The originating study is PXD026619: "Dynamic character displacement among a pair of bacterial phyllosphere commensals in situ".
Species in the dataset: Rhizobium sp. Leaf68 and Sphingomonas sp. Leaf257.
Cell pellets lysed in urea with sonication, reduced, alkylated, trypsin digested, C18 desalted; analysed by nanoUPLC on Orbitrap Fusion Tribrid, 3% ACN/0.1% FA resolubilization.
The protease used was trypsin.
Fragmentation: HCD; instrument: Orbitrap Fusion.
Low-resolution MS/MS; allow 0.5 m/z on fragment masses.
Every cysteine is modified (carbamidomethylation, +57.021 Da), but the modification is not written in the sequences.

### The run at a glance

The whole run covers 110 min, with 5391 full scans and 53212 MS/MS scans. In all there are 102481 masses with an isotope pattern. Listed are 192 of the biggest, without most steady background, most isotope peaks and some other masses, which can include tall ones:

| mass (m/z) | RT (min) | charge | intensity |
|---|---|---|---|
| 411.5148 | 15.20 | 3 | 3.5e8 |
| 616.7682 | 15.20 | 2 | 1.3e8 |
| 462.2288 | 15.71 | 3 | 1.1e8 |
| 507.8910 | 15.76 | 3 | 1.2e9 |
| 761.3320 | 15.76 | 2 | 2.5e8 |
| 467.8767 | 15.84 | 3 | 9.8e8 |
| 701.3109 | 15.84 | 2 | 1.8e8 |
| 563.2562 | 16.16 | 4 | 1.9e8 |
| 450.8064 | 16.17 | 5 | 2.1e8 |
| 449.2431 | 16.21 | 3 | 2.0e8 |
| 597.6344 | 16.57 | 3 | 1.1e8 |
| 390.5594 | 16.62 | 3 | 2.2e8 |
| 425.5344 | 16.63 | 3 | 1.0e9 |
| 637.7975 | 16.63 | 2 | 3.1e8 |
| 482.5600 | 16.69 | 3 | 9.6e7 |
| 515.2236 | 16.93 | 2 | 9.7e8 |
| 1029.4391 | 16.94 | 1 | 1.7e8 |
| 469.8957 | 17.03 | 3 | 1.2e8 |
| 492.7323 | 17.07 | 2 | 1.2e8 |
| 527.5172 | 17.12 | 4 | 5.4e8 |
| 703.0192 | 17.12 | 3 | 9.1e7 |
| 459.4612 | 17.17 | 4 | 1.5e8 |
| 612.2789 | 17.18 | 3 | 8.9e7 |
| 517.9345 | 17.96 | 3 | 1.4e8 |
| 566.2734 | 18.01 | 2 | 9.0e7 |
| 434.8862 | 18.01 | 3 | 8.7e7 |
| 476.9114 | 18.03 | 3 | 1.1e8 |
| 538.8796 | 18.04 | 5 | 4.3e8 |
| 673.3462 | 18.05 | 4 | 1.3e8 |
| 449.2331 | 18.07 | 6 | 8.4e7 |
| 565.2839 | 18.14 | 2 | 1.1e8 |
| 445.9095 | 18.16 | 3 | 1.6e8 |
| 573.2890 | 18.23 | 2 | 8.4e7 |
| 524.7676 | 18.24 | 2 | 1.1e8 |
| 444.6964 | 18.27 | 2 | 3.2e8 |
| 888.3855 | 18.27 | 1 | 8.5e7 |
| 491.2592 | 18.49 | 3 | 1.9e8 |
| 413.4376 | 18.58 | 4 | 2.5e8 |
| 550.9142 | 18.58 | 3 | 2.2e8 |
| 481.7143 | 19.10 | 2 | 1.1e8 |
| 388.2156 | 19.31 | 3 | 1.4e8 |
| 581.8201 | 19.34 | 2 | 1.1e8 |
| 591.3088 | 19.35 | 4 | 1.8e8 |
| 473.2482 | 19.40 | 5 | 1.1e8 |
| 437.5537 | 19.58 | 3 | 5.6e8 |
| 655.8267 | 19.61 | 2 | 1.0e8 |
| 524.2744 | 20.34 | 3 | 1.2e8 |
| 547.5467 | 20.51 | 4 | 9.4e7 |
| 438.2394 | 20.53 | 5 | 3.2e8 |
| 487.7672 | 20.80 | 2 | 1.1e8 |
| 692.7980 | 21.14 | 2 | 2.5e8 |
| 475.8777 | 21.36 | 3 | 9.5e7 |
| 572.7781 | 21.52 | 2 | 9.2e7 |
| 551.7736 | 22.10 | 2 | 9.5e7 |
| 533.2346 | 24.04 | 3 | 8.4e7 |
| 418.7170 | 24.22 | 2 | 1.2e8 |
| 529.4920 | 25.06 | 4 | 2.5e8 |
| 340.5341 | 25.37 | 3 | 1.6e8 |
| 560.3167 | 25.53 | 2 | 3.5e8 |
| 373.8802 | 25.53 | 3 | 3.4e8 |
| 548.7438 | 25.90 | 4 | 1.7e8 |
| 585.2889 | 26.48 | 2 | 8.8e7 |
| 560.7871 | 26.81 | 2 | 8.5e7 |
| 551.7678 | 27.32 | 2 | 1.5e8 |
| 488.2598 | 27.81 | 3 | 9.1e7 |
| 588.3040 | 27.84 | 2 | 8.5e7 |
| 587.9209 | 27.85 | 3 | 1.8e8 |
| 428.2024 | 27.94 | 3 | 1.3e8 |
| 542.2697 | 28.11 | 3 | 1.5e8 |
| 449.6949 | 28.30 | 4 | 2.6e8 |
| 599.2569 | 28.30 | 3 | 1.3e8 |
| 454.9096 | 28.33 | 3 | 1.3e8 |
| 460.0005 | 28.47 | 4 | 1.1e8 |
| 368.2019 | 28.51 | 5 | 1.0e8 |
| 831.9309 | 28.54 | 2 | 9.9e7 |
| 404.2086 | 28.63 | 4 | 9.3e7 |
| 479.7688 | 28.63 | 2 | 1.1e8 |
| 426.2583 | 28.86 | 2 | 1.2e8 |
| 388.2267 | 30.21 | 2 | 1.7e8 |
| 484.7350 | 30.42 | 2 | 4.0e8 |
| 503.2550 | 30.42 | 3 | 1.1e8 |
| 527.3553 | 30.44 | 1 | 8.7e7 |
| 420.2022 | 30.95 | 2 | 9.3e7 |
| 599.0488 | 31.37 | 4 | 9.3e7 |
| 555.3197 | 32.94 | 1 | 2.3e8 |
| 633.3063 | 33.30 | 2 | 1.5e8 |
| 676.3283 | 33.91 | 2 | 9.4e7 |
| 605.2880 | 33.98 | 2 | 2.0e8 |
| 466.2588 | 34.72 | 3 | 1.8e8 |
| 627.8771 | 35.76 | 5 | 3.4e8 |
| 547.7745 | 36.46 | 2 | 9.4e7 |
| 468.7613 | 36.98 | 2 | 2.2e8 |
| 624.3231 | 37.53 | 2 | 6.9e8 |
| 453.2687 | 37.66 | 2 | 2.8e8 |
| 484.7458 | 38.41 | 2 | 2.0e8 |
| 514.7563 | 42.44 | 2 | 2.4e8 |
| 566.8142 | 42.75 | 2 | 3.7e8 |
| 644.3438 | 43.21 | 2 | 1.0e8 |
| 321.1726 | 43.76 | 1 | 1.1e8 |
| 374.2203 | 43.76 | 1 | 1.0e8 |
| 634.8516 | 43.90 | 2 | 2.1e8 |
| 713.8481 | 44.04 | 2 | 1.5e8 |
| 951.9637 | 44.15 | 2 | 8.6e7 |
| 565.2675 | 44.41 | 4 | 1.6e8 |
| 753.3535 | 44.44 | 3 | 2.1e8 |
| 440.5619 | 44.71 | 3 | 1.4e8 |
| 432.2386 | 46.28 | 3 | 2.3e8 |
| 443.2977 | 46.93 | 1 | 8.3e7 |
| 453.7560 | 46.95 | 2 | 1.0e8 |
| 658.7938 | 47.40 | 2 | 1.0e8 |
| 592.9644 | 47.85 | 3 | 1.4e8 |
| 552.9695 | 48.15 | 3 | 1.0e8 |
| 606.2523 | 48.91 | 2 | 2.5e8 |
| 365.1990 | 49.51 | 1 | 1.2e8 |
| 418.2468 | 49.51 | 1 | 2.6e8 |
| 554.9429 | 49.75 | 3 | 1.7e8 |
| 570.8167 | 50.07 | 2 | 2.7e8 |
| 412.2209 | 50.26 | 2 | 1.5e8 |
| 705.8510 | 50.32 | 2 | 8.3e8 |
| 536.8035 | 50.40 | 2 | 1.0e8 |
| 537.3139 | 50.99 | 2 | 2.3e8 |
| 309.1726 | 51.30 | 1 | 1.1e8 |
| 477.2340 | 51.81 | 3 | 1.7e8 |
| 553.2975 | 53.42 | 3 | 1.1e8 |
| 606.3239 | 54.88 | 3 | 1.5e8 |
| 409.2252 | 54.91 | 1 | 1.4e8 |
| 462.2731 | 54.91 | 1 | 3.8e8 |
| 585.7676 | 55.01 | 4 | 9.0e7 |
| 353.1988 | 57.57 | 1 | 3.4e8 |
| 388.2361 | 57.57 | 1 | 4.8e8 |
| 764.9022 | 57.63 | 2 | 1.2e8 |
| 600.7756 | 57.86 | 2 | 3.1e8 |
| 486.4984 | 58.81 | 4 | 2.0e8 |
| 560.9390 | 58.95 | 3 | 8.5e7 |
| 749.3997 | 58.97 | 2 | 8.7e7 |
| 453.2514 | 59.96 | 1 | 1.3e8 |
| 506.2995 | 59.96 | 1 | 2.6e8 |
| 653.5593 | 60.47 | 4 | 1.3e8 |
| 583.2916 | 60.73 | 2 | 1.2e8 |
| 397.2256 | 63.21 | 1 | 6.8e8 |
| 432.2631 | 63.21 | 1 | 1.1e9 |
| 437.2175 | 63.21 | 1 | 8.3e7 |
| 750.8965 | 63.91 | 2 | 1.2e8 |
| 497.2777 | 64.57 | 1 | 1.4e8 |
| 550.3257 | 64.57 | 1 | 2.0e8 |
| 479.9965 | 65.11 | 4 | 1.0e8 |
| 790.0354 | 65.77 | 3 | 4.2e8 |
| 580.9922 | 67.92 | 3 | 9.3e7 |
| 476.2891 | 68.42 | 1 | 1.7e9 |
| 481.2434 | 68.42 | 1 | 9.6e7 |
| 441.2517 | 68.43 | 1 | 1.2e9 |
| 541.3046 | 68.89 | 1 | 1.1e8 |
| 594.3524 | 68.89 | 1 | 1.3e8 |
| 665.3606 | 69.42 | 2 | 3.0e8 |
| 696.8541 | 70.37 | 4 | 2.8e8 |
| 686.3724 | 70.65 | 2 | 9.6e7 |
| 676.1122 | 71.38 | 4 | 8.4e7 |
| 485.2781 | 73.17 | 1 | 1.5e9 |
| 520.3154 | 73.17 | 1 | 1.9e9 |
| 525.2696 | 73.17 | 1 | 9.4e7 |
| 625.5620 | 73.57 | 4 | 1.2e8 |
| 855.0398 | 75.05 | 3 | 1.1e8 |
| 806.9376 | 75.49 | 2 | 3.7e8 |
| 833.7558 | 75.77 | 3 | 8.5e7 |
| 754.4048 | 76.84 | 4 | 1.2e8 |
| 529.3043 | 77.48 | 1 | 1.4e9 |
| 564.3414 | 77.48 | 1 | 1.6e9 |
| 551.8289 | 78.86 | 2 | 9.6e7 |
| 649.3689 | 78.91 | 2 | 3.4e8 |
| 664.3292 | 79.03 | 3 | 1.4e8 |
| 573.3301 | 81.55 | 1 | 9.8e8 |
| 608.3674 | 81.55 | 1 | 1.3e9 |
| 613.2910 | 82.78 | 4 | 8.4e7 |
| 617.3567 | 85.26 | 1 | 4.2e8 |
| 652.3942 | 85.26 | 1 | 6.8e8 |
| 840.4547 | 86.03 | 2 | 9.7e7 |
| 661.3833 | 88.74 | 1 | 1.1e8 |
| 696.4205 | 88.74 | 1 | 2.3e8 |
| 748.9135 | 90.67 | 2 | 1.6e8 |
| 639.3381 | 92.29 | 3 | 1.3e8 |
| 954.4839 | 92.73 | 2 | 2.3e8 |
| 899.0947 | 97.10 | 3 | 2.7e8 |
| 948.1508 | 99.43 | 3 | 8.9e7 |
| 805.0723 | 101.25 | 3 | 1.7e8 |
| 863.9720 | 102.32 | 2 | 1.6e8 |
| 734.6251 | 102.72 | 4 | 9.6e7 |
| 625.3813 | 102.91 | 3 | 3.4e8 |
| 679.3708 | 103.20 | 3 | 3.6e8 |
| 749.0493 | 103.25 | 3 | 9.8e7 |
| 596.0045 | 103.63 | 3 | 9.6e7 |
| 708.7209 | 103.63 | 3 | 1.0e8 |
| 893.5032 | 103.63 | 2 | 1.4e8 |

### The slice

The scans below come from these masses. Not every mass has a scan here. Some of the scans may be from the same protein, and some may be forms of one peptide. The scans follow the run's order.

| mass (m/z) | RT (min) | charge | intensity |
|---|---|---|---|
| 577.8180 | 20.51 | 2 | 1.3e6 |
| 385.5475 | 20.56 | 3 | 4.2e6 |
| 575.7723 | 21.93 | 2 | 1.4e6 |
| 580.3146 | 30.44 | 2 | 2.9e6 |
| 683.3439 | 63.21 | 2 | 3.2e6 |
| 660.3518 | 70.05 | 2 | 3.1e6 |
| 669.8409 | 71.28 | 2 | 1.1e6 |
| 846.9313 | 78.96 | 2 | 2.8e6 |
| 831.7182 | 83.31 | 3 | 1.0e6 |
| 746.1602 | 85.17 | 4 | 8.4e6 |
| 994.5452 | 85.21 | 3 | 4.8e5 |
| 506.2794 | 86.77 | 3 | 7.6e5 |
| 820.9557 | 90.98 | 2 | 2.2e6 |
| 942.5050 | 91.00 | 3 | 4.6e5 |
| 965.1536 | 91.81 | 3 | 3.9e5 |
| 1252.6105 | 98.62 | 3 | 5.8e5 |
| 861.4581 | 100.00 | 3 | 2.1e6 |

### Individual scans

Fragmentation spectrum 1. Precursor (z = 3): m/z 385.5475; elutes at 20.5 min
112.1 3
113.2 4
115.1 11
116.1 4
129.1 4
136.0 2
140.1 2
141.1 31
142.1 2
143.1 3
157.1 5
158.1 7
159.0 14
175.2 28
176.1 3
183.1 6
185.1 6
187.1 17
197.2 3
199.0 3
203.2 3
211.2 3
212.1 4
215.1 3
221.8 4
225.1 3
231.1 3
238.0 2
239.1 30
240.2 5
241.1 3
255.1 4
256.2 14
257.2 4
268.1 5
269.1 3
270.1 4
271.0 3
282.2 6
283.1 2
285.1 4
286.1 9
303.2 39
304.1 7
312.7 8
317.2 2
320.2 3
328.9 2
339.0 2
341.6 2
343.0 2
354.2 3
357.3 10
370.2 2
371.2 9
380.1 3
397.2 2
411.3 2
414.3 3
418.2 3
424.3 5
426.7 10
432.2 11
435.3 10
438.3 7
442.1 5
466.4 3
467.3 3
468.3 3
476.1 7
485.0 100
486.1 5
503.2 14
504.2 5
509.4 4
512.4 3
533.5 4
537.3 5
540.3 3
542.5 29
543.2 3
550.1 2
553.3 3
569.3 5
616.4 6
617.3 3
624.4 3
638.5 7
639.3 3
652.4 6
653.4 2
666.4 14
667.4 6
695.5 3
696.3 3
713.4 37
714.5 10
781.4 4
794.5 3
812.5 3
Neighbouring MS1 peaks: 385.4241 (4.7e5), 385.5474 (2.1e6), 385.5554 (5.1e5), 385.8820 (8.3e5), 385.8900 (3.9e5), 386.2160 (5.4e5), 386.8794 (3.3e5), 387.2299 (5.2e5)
Match: ADVRPLAEQR [confident, 99%]
Protein: Insulinase family protein (N4G62_08800, A0ABU5LQB8, Sphingomonas sanguinis)
Matched peaks: 175.2: y1; 187.1: b2; 286.1: b3; 303.2: y2; 357.3: y6²⁺; 432.2: y3; 435.3: y7²⁺; 485.0: y8²⁺; 503.2: y4; 504.2: y4+i; 542.5: y9²⁺; 616.4: y5; 617.3: y5+i; 652.4: b6; 653.4: b6+i; 713.4: y6; 714.5: y6+i

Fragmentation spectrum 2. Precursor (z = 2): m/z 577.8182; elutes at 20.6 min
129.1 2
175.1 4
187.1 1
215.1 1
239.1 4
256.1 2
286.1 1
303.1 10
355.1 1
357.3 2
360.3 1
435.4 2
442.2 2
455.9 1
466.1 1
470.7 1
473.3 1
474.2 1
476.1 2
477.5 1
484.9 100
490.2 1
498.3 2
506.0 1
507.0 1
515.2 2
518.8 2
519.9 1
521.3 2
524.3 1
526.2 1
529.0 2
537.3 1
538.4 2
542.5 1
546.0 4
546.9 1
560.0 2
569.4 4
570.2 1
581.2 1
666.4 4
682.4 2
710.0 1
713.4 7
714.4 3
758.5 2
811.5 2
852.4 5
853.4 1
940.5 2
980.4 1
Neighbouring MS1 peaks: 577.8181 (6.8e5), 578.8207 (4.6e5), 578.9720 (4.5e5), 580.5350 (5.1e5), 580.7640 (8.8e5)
The same neutral mass as scan 1, in a different charge state and at about the same time. Recurring here: scan 1's y1, y2, y6 and y8²⁺.
Match: ADVRPLAEQR [confident, 99%]
Protein: Insulinase family protein (N4G62_08800, A0ABU5LQB8, Sphingomonas sanguinis)
Matched peaks: 175.1: y1; 303.1: y2; 442.2: b4; 484.9: y8²⁺; 521.3: b5-H2O; 713.4: y6; 714.4: y6+i

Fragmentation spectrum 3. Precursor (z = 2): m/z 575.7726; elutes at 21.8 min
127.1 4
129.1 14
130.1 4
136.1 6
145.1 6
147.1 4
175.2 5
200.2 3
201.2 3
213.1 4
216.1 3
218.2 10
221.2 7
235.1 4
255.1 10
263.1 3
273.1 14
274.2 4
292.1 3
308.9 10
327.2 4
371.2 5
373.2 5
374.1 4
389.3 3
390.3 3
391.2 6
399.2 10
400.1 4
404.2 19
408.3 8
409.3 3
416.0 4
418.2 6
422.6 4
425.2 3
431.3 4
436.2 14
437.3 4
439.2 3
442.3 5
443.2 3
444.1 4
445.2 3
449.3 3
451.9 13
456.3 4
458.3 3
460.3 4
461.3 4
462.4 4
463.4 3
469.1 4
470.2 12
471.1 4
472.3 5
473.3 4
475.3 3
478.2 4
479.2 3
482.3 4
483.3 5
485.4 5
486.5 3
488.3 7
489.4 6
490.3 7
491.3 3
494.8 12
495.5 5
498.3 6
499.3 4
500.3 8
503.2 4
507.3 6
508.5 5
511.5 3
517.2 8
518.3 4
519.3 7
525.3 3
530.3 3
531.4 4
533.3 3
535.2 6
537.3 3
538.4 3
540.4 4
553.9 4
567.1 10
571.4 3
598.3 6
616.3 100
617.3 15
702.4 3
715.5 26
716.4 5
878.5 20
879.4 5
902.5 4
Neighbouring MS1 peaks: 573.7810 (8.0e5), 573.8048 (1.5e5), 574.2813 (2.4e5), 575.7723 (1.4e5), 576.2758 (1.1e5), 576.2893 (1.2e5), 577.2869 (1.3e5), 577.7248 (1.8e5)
Match: GSQYVPDGEAK [confident, 99%]
Protein: Insulinase family protein (N4G62_08800, A0ABU5LQB8, Sphingomonas sanguinis)
Matched peaks: 127.1: b2-H2O; 129.1: y1-H2O; 136.1: imm Y; 145.1: b2; 147.1: y1; 200.2: y2-H2O; 218.2: y2; 255.1: b3-H2O; 273.1: b3; 308.9: y6²⁺; 404.2: y4; 408.3: a4; 418.2: b4-H2O; 436.2: b4; 437.3: b4+i; 494.8: y9-H2O²⁺; 517.2: b5-H2O; 519.3: y5; 535.2: b5; 567.1: precursor-H2O²⁺; 598.3: y6-H2O; 616.3: y6; 617.3: y6+i; 715.5: y7; 716.4: y7+i; 878.5: y8; 879.4: y8+i

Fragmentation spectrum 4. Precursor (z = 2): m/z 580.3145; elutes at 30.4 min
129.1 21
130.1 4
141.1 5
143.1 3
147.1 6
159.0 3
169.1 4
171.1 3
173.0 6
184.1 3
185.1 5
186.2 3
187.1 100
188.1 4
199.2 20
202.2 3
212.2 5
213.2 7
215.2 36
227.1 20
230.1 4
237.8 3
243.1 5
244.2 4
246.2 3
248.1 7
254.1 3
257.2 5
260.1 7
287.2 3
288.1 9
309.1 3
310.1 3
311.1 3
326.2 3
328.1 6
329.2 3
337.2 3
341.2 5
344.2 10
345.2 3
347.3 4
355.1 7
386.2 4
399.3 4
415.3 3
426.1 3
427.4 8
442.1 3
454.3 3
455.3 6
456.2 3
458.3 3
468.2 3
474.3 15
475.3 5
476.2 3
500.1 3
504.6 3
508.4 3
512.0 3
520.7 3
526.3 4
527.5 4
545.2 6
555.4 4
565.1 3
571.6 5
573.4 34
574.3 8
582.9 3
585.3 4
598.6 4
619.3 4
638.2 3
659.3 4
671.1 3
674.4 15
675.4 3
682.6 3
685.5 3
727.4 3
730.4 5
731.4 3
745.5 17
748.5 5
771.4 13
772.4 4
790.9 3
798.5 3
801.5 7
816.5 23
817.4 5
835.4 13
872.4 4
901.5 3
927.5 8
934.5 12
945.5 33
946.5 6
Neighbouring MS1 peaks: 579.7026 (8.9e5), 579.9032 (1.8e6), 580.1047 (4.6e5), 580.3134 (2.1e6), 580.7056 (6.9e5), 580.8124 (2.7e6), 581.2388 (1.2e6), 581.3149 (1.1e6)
Match: TLEAATPETVK [confident, 99%]
Protein: Insulinase family protein (N4G62_08800, A0ABU5LQB8, Sphingomonas sanguinis)
Matched peaks: 129.1: y1-H2O; 147.1: y1; 187.1: a2; 215.2: b2; 246.2: y2; 326.2: b3-H2O; 344.2: b3; 347.3: y3; 415.3: b4; 573.4: y5; 574.3: y5+i; 674.4: y6; 675.4: y6+i; 727.4: y7-H2O; 745.5: y7; 798.5: y8-H2O; 816.5: y8; 817.4: y8+i; 927.5: y9-H2O; 945.5: y9; 946.5: y9+i

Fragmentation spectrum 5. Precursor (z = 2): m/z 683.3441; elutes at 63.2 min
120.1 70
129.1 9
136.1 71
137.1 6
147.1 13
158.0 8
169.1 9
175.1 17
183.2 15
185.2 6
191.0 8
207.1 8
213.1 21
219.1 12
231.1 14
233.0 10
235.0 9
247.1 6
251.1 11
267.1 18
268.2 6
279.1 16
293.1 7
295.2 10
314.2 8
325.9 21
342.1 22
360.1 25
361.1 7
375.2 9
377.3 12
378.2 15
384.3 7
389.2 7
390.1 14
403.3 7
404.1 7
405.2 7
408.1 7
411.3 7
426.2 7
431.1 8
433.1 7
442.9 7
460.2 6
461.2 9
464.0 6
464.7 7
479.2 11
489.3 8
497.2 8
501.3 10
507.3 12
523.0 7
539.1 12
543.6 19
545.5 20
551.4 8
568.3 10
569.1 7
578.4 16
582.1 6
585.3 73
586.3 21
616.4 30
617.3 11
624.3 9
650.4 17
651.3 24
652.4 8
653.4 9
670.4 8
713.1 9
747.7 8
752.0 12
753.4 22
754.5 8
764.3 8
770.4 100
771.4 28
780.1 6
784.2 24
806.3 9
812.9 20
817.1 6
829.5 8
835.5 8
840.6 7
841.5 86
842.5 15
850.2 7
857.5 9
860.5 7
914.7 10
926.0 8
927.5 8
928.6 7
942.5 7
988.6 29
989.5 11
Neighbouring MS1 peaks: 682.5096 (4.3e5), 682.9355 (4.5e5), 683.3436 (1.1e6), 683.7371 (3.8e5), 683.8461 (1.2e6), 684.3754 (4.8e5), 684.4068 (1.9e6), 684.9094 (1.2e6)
Match: ETFFAGQPLAER [confident, 99%]
Protein: Insulinase family protein (N4G62_08800, A0ABU5LQB8, Sphingomonas sanguinis)
Matched peaks: 120.1: imm F; 175.1: y1; 213.1: b2-H2O; 231.1: b2; 360.1: b3-H2O; 361.1: b3-H2O+i; 375.2: y3; 378.2: b3; 497.2: a4; 507.3: b4-H2O; 578.4: b5-H2O; 585.3: y5; 586.3: y5+i; 653.4: b6; 764.3: b7-NH3; 770.4: y7; 771.4: y7+i; 841.5: y8; 842.5: y8+i; 860.5: b8-H2O; 988.6: y9; 989.5: y9+i

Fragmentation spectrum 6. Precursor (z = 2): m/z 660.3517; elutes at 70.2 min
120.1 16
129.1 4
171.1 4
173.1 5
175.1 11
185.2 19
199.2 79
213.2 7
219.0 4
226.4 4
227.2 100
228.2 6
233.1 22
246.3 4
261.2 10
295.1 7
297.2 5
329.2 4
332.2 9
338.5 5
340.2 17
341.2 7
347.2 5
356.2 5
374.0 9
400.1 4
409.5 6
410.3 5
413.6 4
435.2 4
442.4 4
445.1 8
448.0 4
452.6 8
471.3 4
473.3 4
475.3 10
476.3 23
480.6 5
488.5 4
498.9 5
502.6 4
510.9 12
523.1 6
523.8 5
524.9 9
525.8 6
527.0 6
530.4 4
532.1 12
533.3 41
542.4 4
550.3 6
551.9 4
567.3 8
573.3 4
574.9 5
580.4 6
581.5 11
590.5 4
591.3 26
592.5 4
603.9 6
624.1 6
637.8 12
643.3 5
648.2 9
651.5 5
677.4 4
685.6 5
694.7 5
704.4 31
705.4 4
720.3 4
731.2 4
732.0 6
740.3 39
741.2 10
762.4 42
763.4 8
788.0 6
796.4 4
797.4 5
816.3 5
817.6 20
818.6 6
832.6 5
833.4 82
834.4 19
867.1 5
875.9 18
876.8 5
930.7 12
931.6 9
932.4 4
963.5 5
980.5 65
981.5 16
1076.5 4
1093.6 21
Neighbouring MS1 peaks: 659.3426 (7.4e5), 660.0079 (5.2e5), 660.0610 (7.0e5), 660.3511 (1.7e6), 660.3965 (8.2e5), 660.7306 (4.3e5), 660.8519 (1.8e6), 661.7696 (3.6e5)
Match: LLLFANDGETAR [confident, 99%]
Protein: Insulinase family protein (N4G62_08800, A0ABU5LQB8, Sphingomonas sanguinis)
Matched peaks: 120.1: imm F; 175.1: y1; 199.2: a2; 227.2: b2; 246.3: y2; 329.2: y3-H2O; 340.2: b3; 347.2: y3; 476.3: y4; 530.4: a5; 533.3: y5; 648.2: y6; 762.4: y7; 763.4: y7+i; 816.3: y8-NH3; 833.4: y8; 834.4: y8+i; 963.5: y9-NH3; 980.5: y9; 981.5: y9+i; 1076.5: y10-NH3; 1093.6: y10

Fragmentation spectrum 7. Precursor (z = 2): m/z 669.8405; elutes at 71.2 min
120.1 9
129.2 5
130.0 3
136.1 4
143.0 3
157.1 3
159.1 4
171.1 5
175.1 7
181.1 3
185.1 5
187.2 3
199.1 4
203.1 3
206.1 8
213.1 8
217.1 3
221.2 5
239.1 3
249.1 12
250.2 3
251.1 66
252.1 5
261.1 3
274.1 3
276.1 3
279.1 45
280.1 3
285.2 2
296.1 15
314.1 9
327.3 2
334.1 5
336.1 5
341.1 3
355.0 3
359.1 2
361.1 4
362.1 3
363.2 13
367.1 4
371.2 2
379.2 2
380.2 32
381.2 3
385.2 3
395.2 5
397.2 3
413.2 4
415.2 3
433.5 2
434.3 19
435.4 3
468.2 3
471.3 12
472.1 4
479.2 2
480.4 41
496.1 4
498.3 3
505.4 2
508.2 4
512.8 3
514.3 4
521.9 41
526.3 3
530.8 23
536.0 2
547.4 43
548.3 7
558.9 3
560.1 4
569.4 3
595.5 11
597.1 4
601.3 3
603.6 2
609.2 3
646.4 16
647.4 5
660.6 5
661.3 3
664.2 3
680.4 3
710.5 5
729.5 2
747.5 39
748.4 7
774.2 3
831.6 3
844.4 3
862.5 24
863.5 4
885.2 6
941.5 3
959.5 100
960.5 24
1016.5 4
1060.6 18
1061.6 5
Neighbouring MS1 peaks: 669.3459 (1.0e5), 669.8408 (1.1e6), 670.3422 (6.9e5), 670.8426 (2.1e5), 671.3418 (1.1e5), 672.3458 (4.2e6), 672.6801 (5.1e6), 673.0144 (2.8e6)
Match: MFTPDTVLASTR [confident, 99%]
Protein: Insulinase family protein (N4G62_08800, A0ABU5LQB8, Sphingomonas sanguinis)
Matched peaks: 120.1: imm F; 157.1: y1-H2O; 175.1: y1; 251.1: a2; 261.1: b2-H2O; 276.1: y2; 279.1: b2; 363.2: y3; 380.2: b3; 381.2: b3+i; 434.3: y4; 435.4: y4+i; 471.3: y9-H2O²⁺; 480.4: y9²⁺; 521.9: y10-H2O²⁺; 530.8: y10²⁺; 547.4: y5; 548.3: y5+i; 595.5: y11-H2O²⁺; 646.4: y6; 647.4: y6+i; 729.5: y7-H2O; 747.5: y7; 748.4: y7+i; 862.5: y8; 863.5: y8+i; 941.5: y9-H2O; 959.5: y9; 960.5: y9+i; 1060.6: y10; 1061.6: y10+i

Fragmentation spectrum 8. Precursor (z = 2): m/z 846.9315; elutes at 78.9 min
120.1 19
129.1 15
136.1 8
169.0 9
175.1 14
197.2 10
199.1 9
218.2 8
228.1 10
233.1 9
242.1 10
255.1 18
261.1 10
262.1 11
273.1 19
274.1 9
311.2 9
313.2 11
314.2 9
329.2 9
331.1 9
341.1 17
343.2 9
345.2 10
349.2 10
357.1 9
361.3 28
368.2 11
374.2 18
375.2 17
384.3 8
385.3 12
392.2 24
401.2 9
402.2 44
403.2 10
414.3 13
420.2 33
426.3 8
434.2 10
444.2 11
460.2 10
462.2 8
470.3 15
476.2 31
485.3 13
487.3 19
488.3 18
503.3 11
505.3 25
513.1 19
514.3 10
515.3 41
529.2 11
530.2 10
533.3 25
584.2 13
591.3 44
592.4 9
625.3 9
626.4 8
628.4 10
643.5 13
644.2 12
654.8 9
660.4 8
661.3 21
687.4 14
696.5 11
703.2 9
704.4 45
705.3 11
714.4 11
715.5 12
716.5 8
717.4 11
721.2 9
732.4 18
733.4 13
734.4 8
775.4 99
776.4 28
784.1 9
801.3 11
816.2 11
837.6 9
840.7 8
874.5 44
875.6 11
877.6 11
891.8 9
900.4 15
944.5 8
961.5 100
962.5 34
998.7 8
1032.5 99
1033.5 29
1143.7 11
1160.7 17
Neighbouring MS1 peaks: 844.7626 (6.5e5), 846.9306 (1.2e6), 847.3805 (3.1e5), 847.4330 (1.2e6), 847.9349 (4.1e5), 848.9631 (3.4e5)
Match: AGGSFLQASVALDDVSR [confident, 99%]
Protein: a variant or close relative of Insulinase family protein (N4G62_08800, A0ABU5LQB8, Sphingomonas sanguinis)
Matched peaks: 120.1: imm F; 129.1: b2; 175.1: y1; 255.1: b4-H2O; 262.1: y2; 273.1: b4; 343.2: y3-H2O; 361.3: y3; 392.2: a5; 402.2: b5-H2O; 403.2: b5-H2O+i; 420.2: b5; 476.2: y4; 505.3: a6; 515.3: b6-H2O; 533.3: b6; 591.3: y5; 592.4: y5+i; 661.3: b7; 704.4: y6; 705.3: y6+i; 714.4: b8-H2O; 732.4: b8; 775.4: y7; 776.4: y7+i; 801.3: b9-H2O; 874.5: y8; 875.6: y8+i; 944.5: y9-NH3; 961.5: y9; 962.5: y9+i; 1032.5: y10; 1033.5: y10+i; 1160.7: y11

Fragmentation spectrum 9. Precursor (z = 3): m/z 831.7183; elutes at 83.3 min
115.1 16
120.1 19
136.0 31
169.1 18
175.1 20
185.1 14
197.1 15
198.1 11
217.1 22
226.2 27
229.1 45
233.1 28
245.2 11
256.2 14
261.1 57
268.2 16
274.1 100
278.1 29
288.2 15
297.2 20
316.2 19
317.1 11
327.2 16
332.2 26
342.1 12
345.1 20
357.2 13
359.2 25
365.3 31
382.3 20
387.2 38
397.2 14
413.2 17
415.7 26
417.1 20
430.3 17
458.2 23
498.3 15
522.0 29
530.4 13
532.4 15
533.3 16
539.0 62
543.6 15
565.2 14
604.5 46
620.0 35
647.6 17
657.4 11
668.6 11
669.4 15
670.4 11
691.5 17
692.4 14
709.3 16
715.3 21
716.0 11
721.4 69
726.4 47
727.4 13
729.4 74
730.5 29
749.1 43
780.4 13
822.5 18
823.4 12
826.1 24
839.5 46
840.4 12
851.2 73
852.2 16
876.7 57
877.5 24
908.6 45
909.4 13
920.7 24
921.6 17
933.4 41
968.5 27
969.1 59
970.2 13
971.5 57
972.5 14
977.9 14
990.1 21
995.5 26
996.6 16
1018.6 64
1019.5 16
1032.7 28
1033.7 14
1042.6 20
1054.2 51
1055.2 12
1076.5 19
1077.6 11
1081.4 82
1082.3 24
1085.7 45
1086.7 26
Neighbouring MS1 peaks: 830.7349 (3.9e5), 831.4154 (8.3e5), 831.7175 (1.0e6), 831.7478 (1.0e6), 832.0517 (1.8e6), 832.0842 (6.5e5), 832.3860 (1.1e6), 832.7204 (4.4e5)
Match: AAMLAGYDGFDSSPDGVLGHDLER [confident, 99%]
Protein: Insulinase family protein (N4G62_08800, A0ABU5LQB8, Sphingomonas sanguinis)
Matched peaks: 115.1: a2; 120.1: imm F; 136.0: imm Y; 175.1: y1; 274.1: b3; 387.2: b4; 417.1: y3; 458.2: b5; 532.4: y4; 604.5: y11²⁺; 669.4: y5; 691.5: y13²⁺; 726.4: y6; 727.4: y6+i; 749.1: y14²⁺; 839.5: y7; 840.4: y7+i; 851.2: y16²⁺; 908.6: y17²⁺; 990.1: y18²⁺; 995.5: y9; 996.6: y9+i; 1018.6: y19²⁺; 1054.2: y20²⁺

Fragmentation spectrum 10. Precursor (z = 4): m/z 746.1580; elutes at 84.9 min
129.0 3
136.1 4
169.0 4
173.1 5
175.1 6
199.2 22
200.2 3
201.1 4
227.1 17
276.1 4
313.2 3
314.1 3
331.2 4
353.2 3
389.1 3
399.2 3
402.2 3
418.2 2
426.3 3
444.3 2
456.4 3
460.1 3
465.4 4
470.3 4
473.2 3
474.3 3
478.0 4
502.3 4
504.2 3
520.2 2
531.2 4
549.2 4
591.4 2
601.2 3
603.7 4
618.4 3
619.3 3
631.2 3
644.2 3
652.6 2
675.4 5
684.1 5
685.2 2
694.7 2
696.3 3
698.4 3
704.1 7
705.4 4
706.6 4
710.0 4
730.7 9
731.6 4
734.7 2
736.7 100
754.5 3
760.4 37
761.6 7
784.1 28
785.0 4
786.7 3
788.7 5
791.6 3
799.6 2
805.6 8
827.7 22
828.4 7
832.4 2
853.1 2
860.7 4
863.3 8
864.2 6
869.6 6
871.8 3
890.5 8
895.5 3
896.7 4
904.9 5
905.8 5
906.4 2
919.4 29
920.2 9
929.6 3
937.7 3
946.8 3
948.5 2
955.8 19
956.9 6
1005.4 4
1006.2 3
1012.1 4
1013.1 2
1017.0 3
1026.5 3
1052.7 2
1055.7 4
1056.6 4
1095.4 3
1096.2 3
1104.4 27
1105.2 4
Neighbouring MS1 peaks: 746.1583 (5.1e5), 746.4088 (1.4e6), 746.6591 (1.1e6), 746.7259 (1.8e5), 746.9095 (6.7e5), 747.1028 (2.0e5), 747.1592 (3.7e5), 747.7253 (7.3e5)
Match: ILSGMMAAPSLTAQSLNAERPVVLAERR [confident, 99%]
Protein: Insulinase family protein (N4G62_08800, A0ABU5LQB8, Sphingomonas sanguinis)
Matched peaks: 175.1: y1; 199.2: a2; 227.1: b2; 331.2: y2; 460.1: y3; 502.3: b5; 531.2: y4; 730.7: b15²⁺ or y20-H2O³⁺; 736.7: y20³⁺; 760.4: y21³⁺; 784.1: y22³⁺; 805.6: y14²⁺; 827.7: y23³⁺; 890.5: y25³⁺; 919.4: y26³⁺; 955.8: y17²⁺; 1104.4: y20²⁺

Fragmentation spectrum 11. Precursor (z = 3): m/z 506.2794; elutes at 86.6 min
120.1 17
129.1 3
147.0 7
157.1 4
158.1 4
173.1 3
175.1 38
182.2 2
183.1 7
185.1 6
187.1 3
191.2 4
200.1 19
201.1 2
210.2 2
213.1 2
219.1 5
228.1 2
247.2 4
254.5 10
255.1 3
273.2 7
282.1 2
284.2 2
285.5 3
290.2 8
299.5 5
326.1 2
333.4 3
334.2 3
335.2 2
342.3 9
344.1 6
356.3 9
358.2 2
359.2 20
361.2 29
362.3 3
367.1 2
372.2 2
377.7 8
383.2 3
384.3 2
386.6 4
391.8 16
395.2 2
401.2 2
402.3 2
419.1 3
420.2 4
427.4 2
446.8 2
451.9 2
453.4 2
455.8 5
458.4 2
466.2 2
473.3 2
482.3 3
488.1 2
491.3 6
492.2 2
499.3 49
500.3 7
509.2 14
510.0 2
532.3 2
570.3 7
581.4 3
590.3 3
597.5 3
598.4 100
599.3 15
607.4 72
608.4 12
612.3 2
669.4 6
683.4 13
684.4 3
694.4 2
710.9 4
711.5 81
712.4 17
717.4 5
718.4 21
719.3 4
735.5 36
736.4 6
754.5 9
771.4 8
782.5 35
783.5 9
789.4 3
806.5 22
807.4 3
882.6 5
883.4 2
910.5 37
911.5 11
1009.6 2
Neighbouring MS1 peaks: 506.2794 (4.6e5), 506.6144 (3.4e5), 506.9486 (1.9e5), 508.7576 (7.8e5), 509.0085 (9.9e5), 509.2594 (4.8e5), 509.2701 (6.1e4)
Match: NRLDVLAQVFADR [confident, 99%]
Protein: a variant or close relative of Insulinase family protein (N4G62_08800, A0ABU5LQB8, Sphingomonas sanguinis)
Matched peaks: 120.1: imm F; 157.1: y1-H2O; 158.1: y1-NH3; 175.1: y1; 273.2: y2-NH3; 290.2: y2; 356.3: b6²⁺ or a3; 359.2: y6-H2O²⁺; 361.2: y3; 362.3: y3+i; 391.8: b7²⁺; 455.8: b8²⁺; 491.3: y4-NH3; 492.2: y4-NH3+i; 499.3: b4; 500.3: b4+i; 590.3: y5-NH3; 598.4: b5; 599.3: b5+i; 607.4: y5; 608.4: y5+i; 711.5: b6; 712.4: b6+i; 718.4: y6-NH3; 719.3: y6-NH3+i; 735.5: y6; 736.4: y6+i; 754.5: a7; 782.5: b7; 783.5: b7+i; 806.5: y7; 807.4: y7+i; 910.5: b8; 911.5: b8+i; 1009.6: b9

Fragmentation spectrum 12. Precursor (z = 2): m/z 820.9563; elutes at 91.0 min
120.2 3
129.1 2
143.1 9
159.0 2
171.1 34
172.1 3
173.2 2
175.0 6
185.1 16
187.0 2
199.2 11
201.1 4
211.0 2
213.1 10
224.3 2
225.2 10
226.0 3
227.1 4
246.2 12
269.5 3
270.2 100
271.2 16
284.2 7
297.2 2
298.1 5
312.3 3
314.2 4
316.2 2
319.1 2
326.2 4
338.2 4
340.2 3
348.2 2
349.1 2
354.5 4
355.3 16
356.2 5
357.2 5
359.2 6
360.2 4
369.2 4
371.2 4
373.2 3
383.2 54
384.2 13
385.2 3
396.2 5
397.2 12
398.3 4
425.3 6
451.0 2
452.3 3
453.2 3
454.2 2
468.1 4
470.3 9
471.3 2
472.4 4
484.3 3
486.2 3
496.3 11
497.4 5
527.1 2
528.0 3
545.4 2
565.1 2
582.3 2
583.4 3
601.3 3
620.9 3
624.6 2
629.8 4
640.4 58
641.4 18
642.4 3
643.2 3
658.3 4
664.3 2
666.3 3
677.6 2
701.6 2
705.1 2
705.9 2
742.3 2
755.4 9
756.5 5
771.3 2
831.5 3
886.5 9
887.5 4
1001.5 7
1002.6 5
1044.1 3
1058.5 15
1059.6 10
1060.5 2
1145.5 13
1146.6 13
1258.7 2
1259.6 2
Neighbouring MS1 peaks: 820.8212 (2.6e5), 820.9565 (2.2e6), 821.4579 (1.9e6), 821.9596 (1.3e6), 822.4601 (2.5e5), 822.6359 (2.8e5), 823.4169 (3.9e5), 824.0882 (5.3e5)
Match: AVVIISGDMDPALLAR [confident, 99%]
Protein: Insulinase family protein (N4G62_08800, A0ABU5LQB8, Sphingomonas sanguinis)
Matched peaks: 143.1: a2; 171.1: b2; 246.2: y2; 270.2: b3; 355.3: a4; 359.2: y3; 383.2: b4; 384.2: b4+i; 472.4: y4; 496.3: b5; 497.4: b5+i; 583.4: b6; 640.4: y6 or b7; 755.4: y7 or b8; 886.5: y8 or b9; 1058.5: y10; 1059.6: y10+i; 1145.5: y11; 1258.7: y12; 1259.6: y12+i

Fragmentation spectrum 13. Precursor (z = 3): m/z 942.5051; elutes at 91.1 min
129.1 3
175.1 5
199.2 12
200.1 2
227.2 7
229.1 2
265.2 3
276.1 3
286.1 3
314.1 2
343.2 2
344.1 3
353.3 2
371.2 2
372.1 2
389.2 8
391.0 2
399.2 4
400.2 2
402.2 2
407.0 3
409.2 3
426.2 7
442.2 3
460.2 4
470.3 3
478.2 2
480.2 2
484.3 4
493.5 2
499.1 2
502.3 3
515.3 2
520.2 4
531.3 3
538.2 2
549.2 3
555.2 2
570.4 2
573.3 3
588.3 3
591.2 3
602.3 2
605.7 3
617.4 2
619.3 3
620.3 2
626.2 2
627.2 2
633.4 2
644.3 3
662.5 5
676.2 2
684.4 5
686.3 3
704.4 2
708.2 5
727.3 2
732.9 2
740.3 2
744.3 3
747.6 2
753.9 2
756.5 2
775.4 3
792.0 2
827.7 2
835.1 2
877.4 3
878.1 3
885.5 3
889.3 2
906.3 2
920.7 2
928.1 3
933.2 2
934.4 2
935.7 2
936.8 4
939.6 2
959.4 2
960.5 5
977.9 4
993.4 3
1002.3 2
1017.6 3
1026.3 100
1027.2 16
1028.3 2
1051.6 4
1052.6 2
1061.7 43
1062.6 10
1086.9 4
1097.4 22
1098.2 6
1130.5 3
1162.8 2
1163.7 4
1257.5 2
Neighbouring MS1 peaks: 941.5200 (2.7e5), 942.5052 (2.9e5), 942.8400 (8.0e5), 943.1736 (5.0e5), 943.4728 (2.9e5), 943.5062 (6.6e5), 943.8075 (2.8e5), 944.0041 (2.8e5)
Compared with scan 10, this peptide measures about 156.11 Da lighter. The peaks in common include scan 10's b2, b5 and y1. Shifted by that mass, divided by the ion's charge: scan 10's y20²⁺ to 1026.3 (y19²⁺ here).
Match: ILSGMMAAPSLTAQSLNAERPVVLAER [confident, 98%]
Protein: Insulinase family protein (N4G62_08800, A0ABU5LQB8, Sphingomonas sanguinis)
Matched peaks: 175.1: y1; 199.2: a2; 227.2: b2; 314.1: b3; 371.2: b4; 484.3: b5-H2O; 502.3: b5; 633.4: b6; 704.4: b7; 775.4: b8; 939.6: y8; 959.4: b10; 1026.3: y19²⁺; 1061.7: y20²⁺; 1097.4: y21²⁺

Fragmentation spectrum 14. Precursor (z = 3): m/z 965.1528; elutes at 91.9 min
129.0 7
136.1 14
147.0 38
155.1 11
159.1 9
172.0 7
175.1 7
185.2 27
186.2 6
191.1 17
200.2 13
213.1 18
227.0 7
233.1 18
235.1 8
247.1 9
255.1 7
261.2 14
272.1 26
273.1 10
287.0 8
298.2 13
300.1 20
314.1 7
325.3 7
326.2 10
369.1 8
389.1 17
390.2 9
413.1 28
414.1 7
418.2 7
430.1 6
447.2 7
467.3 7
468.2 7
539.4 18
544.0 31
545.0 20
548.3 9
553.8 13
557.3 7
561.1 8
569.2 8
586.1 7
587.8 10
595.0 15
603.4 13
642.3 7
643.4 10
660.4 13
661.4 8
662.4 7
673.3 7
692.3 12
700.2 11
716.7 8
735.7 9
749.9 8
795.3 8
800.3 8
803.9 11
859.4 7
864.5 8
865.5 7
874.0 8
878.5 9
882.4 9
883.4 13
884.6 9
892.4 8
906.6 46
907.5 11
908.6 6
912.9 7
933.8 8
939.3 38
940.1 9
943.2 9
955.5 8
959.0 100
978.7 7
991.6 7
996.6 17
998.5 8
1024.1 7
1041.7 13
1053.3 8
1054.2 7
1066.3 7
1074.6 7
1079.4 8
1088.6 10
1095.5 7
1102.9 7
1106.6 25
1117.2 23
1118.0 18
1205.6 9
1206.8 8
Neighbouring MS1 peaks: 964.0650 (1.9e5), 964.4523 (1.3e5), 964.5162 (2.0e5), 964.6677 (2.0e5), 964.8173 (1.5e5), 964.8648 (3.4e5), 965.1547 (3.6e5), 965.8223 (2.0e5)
Match: QADDMVGALDIRETVTAPETSYQILR picked at isotope +1 [confident, 99%]
Protein: Insulinase family protein (N4G62_08800, A0ABU5LQB8, Sphingomonas sanguinis)
Matched peaks: 136.1: imm Y; 172.0: a2; 175.1: y1; 200.2: b2; 298.2: b3-NH3; 413.1: b4-NH3; 414.1: b4-NH3+i; 430.1: b4; 544.0: b5-NH3; 553.8: y9²⁺; 561.1: b5; 642.3: b6-H2O; 660.4: b6; 692.3: y5; 700.2: b7-NH3; 882.4: y15²⁺; 883.4: b9-H2O; 939.3: y16²⁺; 959.0: precursor-H2O³⁺; 991.6: y8-H2O; 996.6: y17²⁺; 1053.3: y18²⁺; 1088.6: y19²⁺ or y9-H2O; 1106.6: y9; 1117.2: y20²⁺

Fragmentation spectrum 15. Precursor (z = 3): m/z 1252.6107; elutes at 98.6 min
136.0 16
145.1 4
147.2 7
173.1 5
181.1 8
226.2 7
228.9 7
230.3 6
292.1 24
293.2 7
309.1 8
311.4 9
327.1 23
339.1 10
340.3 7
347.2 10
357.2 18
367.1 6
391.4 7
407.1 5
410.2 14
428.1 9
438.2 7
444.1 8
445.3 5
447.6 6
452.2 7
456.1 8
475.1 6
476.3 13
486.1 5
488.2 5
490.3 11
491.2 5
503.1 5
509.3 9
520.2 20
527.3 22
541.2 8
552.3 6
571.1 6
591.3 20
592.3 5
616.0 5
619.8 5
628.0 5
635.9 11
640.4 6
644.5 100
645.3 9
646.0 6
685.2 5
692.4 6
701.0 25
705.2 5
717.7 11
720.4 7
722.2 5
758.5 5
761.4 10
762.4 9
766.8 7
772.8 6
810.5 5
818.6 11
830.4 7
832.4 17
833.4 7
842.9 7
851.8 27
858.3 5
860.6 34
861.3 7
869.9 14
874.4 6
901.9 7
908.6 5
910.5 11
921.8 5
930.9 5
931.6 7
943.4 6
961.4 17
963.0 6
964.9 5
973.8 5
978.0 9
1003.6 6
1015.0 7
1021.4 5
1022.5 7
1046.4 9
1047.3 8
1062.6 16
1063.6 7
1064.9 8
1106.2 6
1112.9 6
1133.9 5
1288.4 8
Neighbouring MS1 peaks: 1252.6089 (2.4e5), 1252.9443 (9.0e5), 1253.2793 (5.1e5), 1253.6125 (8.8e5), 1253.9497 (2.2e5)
Match: LGATFGSDSNASTTPTQTVYQLDLPGATEAGLDESLK [probable, 90%]
Protein: Insulinase family protein (N4G62_08800, A0ABU5LQB8, Sphingomonas sanguinis)
Matched peaks: 136.0: imm Y; 147.2: y1; 347.2: y3; 476.3: y4; 490.3: b5; 591.3: y5; 592.3: y5+i; 644.5: y13²⁺; 701.0: y14²⁺; 761.4: y7; 832.4: y8; 833.4: y8+i; 860.6: b18-H2O²⁺; 869.9: b18²⁺; 961.4: y9; 1021.4: b11; 1062.6: y10; 1063.6: y10+i

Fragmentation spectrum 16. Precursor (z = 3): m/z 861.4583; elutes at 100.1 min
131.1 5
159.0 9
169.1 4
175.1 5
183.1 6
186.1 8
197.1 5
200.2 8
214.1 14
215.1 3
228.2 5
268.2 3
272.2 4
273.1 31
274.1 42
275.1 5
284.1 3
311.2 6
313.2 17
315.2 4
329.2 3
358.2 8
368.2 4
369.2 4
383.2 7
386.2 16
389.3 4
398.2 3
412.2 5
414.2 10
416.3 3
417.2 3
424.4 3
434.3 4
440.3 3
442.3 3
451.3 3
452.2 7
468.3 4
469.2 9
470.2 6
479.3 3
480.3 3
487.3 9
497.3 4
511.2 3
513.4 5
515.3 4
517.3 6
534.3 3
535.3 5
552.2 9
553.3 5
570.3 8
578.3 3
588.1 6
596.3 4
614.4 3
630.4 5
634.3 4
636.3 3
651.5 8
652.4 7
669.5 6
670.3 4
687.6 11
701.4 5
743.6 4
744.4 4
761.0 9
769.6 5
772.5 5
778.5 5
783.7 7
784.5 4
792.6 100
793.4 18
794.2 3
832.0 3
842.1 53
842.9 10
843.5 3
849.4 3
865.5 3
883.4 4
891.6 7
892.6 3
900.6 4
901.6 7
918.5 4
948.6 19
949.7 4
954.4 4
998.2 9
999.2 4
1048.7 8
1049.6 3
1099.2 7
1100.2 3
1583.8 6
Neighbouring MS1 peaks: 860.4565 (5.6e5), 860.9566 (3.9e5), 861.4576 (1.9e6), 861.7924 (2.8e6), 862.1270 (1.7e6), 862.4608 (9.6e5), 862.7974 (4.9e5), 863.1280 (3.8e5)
Match: SANLTTVNVVPIGDNWEAALKDVR [confident, 99%]
Protein: Insulinase family protein (N4G62_08800, A0ABU5LQB8, Sphingomonas sanguinis)
Matched peaks: 131.1: a2; 175.1: y1; 186.1: y3-H2O²⁺; 273.1: b3; 274.1: y2; 358.2: a4; 368.2: b4-H2O; 369.2: b4-NH3; 386.2: b4; 389.3: y3; 469.2: b5-H2O; 487.3: b5; 517.3: y4; 570.3: b6-H2O; 630.4: y5; 687.6: y12²⁺; 701.4: y6; 772.5: y7; 792.6: y14²⁺; 842.1: y15²⁺; 891.6: y16²⁺; 900.6: b9; 901.6: y8; 948.6: y17²⁺; 998.2: y18²⁺; 1048.7: y19²⁺; 1099.2: y20²⁺; 1583.8: y14

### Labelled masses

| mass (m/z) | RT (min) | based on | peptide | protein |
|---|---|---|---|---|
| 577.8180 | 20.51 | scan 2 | ADVRPLAEQR | Insulinase family protein (A0ABU5LQB8) |
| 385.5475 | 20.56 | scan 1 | ADVRPLAEQR | Insulinase family protein (A0ABU5LQB8) |
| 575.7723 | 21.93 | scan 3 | GSQYVPDGEAK | Insulinase family protein (A0ABU5LQB8) |
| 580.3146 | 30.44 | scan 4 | TLEAATPETVK | Insulinase family protein (A0ABU5LQB8) |
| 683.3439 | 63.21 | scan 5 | ETFFAGQPLAER | Insulinase family protein (A0ABU5LQB8) |
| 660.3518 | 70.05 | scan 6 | LLLFANDGETAR | Insulinase family protein (A0ABU5LQB8) |
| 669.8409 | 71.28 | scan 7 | MFTPDTVLASTR | Insulinase family protein (A0ABU5LQB8) |
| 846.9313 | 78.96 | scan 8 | AGGSFLQASVALDDVSR | a variant or close relative of Insulinase family protein (A0ABU5LQB8) |
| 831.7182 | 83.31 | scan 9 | AAMLAGYDGFDSSPDGVLGHDLER | Insulinase family protein (A0ABU5LQB8) |
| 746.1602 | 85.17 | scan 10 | ILSGMMAAPSLTAQSLNAERPVVLAERR | Insulinase family protein (A0ABU5LQB8) |
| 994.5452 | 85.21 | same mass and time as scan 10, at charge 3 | ILSGMMAAPSLTAQSLNAERPVVLAERR | Insulinase family protein (A0ABU5LQB8) |
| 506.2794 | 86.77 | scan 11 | NRLDVLAQVFADR | a variant or close relative of Insulinase family protein (A0ABU5LQB8) |
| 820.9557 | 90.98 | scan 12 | AVVIISGDMDPALLAR | Insulinase family protein (A0ABU5LQB8) |
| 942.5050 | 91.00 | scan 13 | ILSGMMAAPSLTAQSLNAERPVVLAER | Insulinase family protein (A0ABU5LQB8) |
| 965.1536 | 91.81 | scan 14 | QADDMVGALDIRETVTAPETSYQILR picked at isotope +1 | Insulinase family protein (A0ABU5LQB8) |
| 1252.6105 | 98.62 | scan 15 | LGATFGSDSNASTTPTQTVYQLDLPGATEAGLDESLK | Insulinase family protein (A0ABU5LQB8) |
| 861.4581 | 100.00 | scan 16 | SANLTTVNVVPIGDNWEAALKDVR | Insulinase family protein (A0ABU5LQB8) |

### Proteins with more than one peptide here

- Scans 1, 2, 3, 4, 5, 6, 7, 8, 9, 10, 11, 12, 13, 14, 15 and 16: 15 peptides of Insulinase family protein (N4G62_08800, A0ABU5LQB8, Sphingomonas sanguinis) or of its close relatives.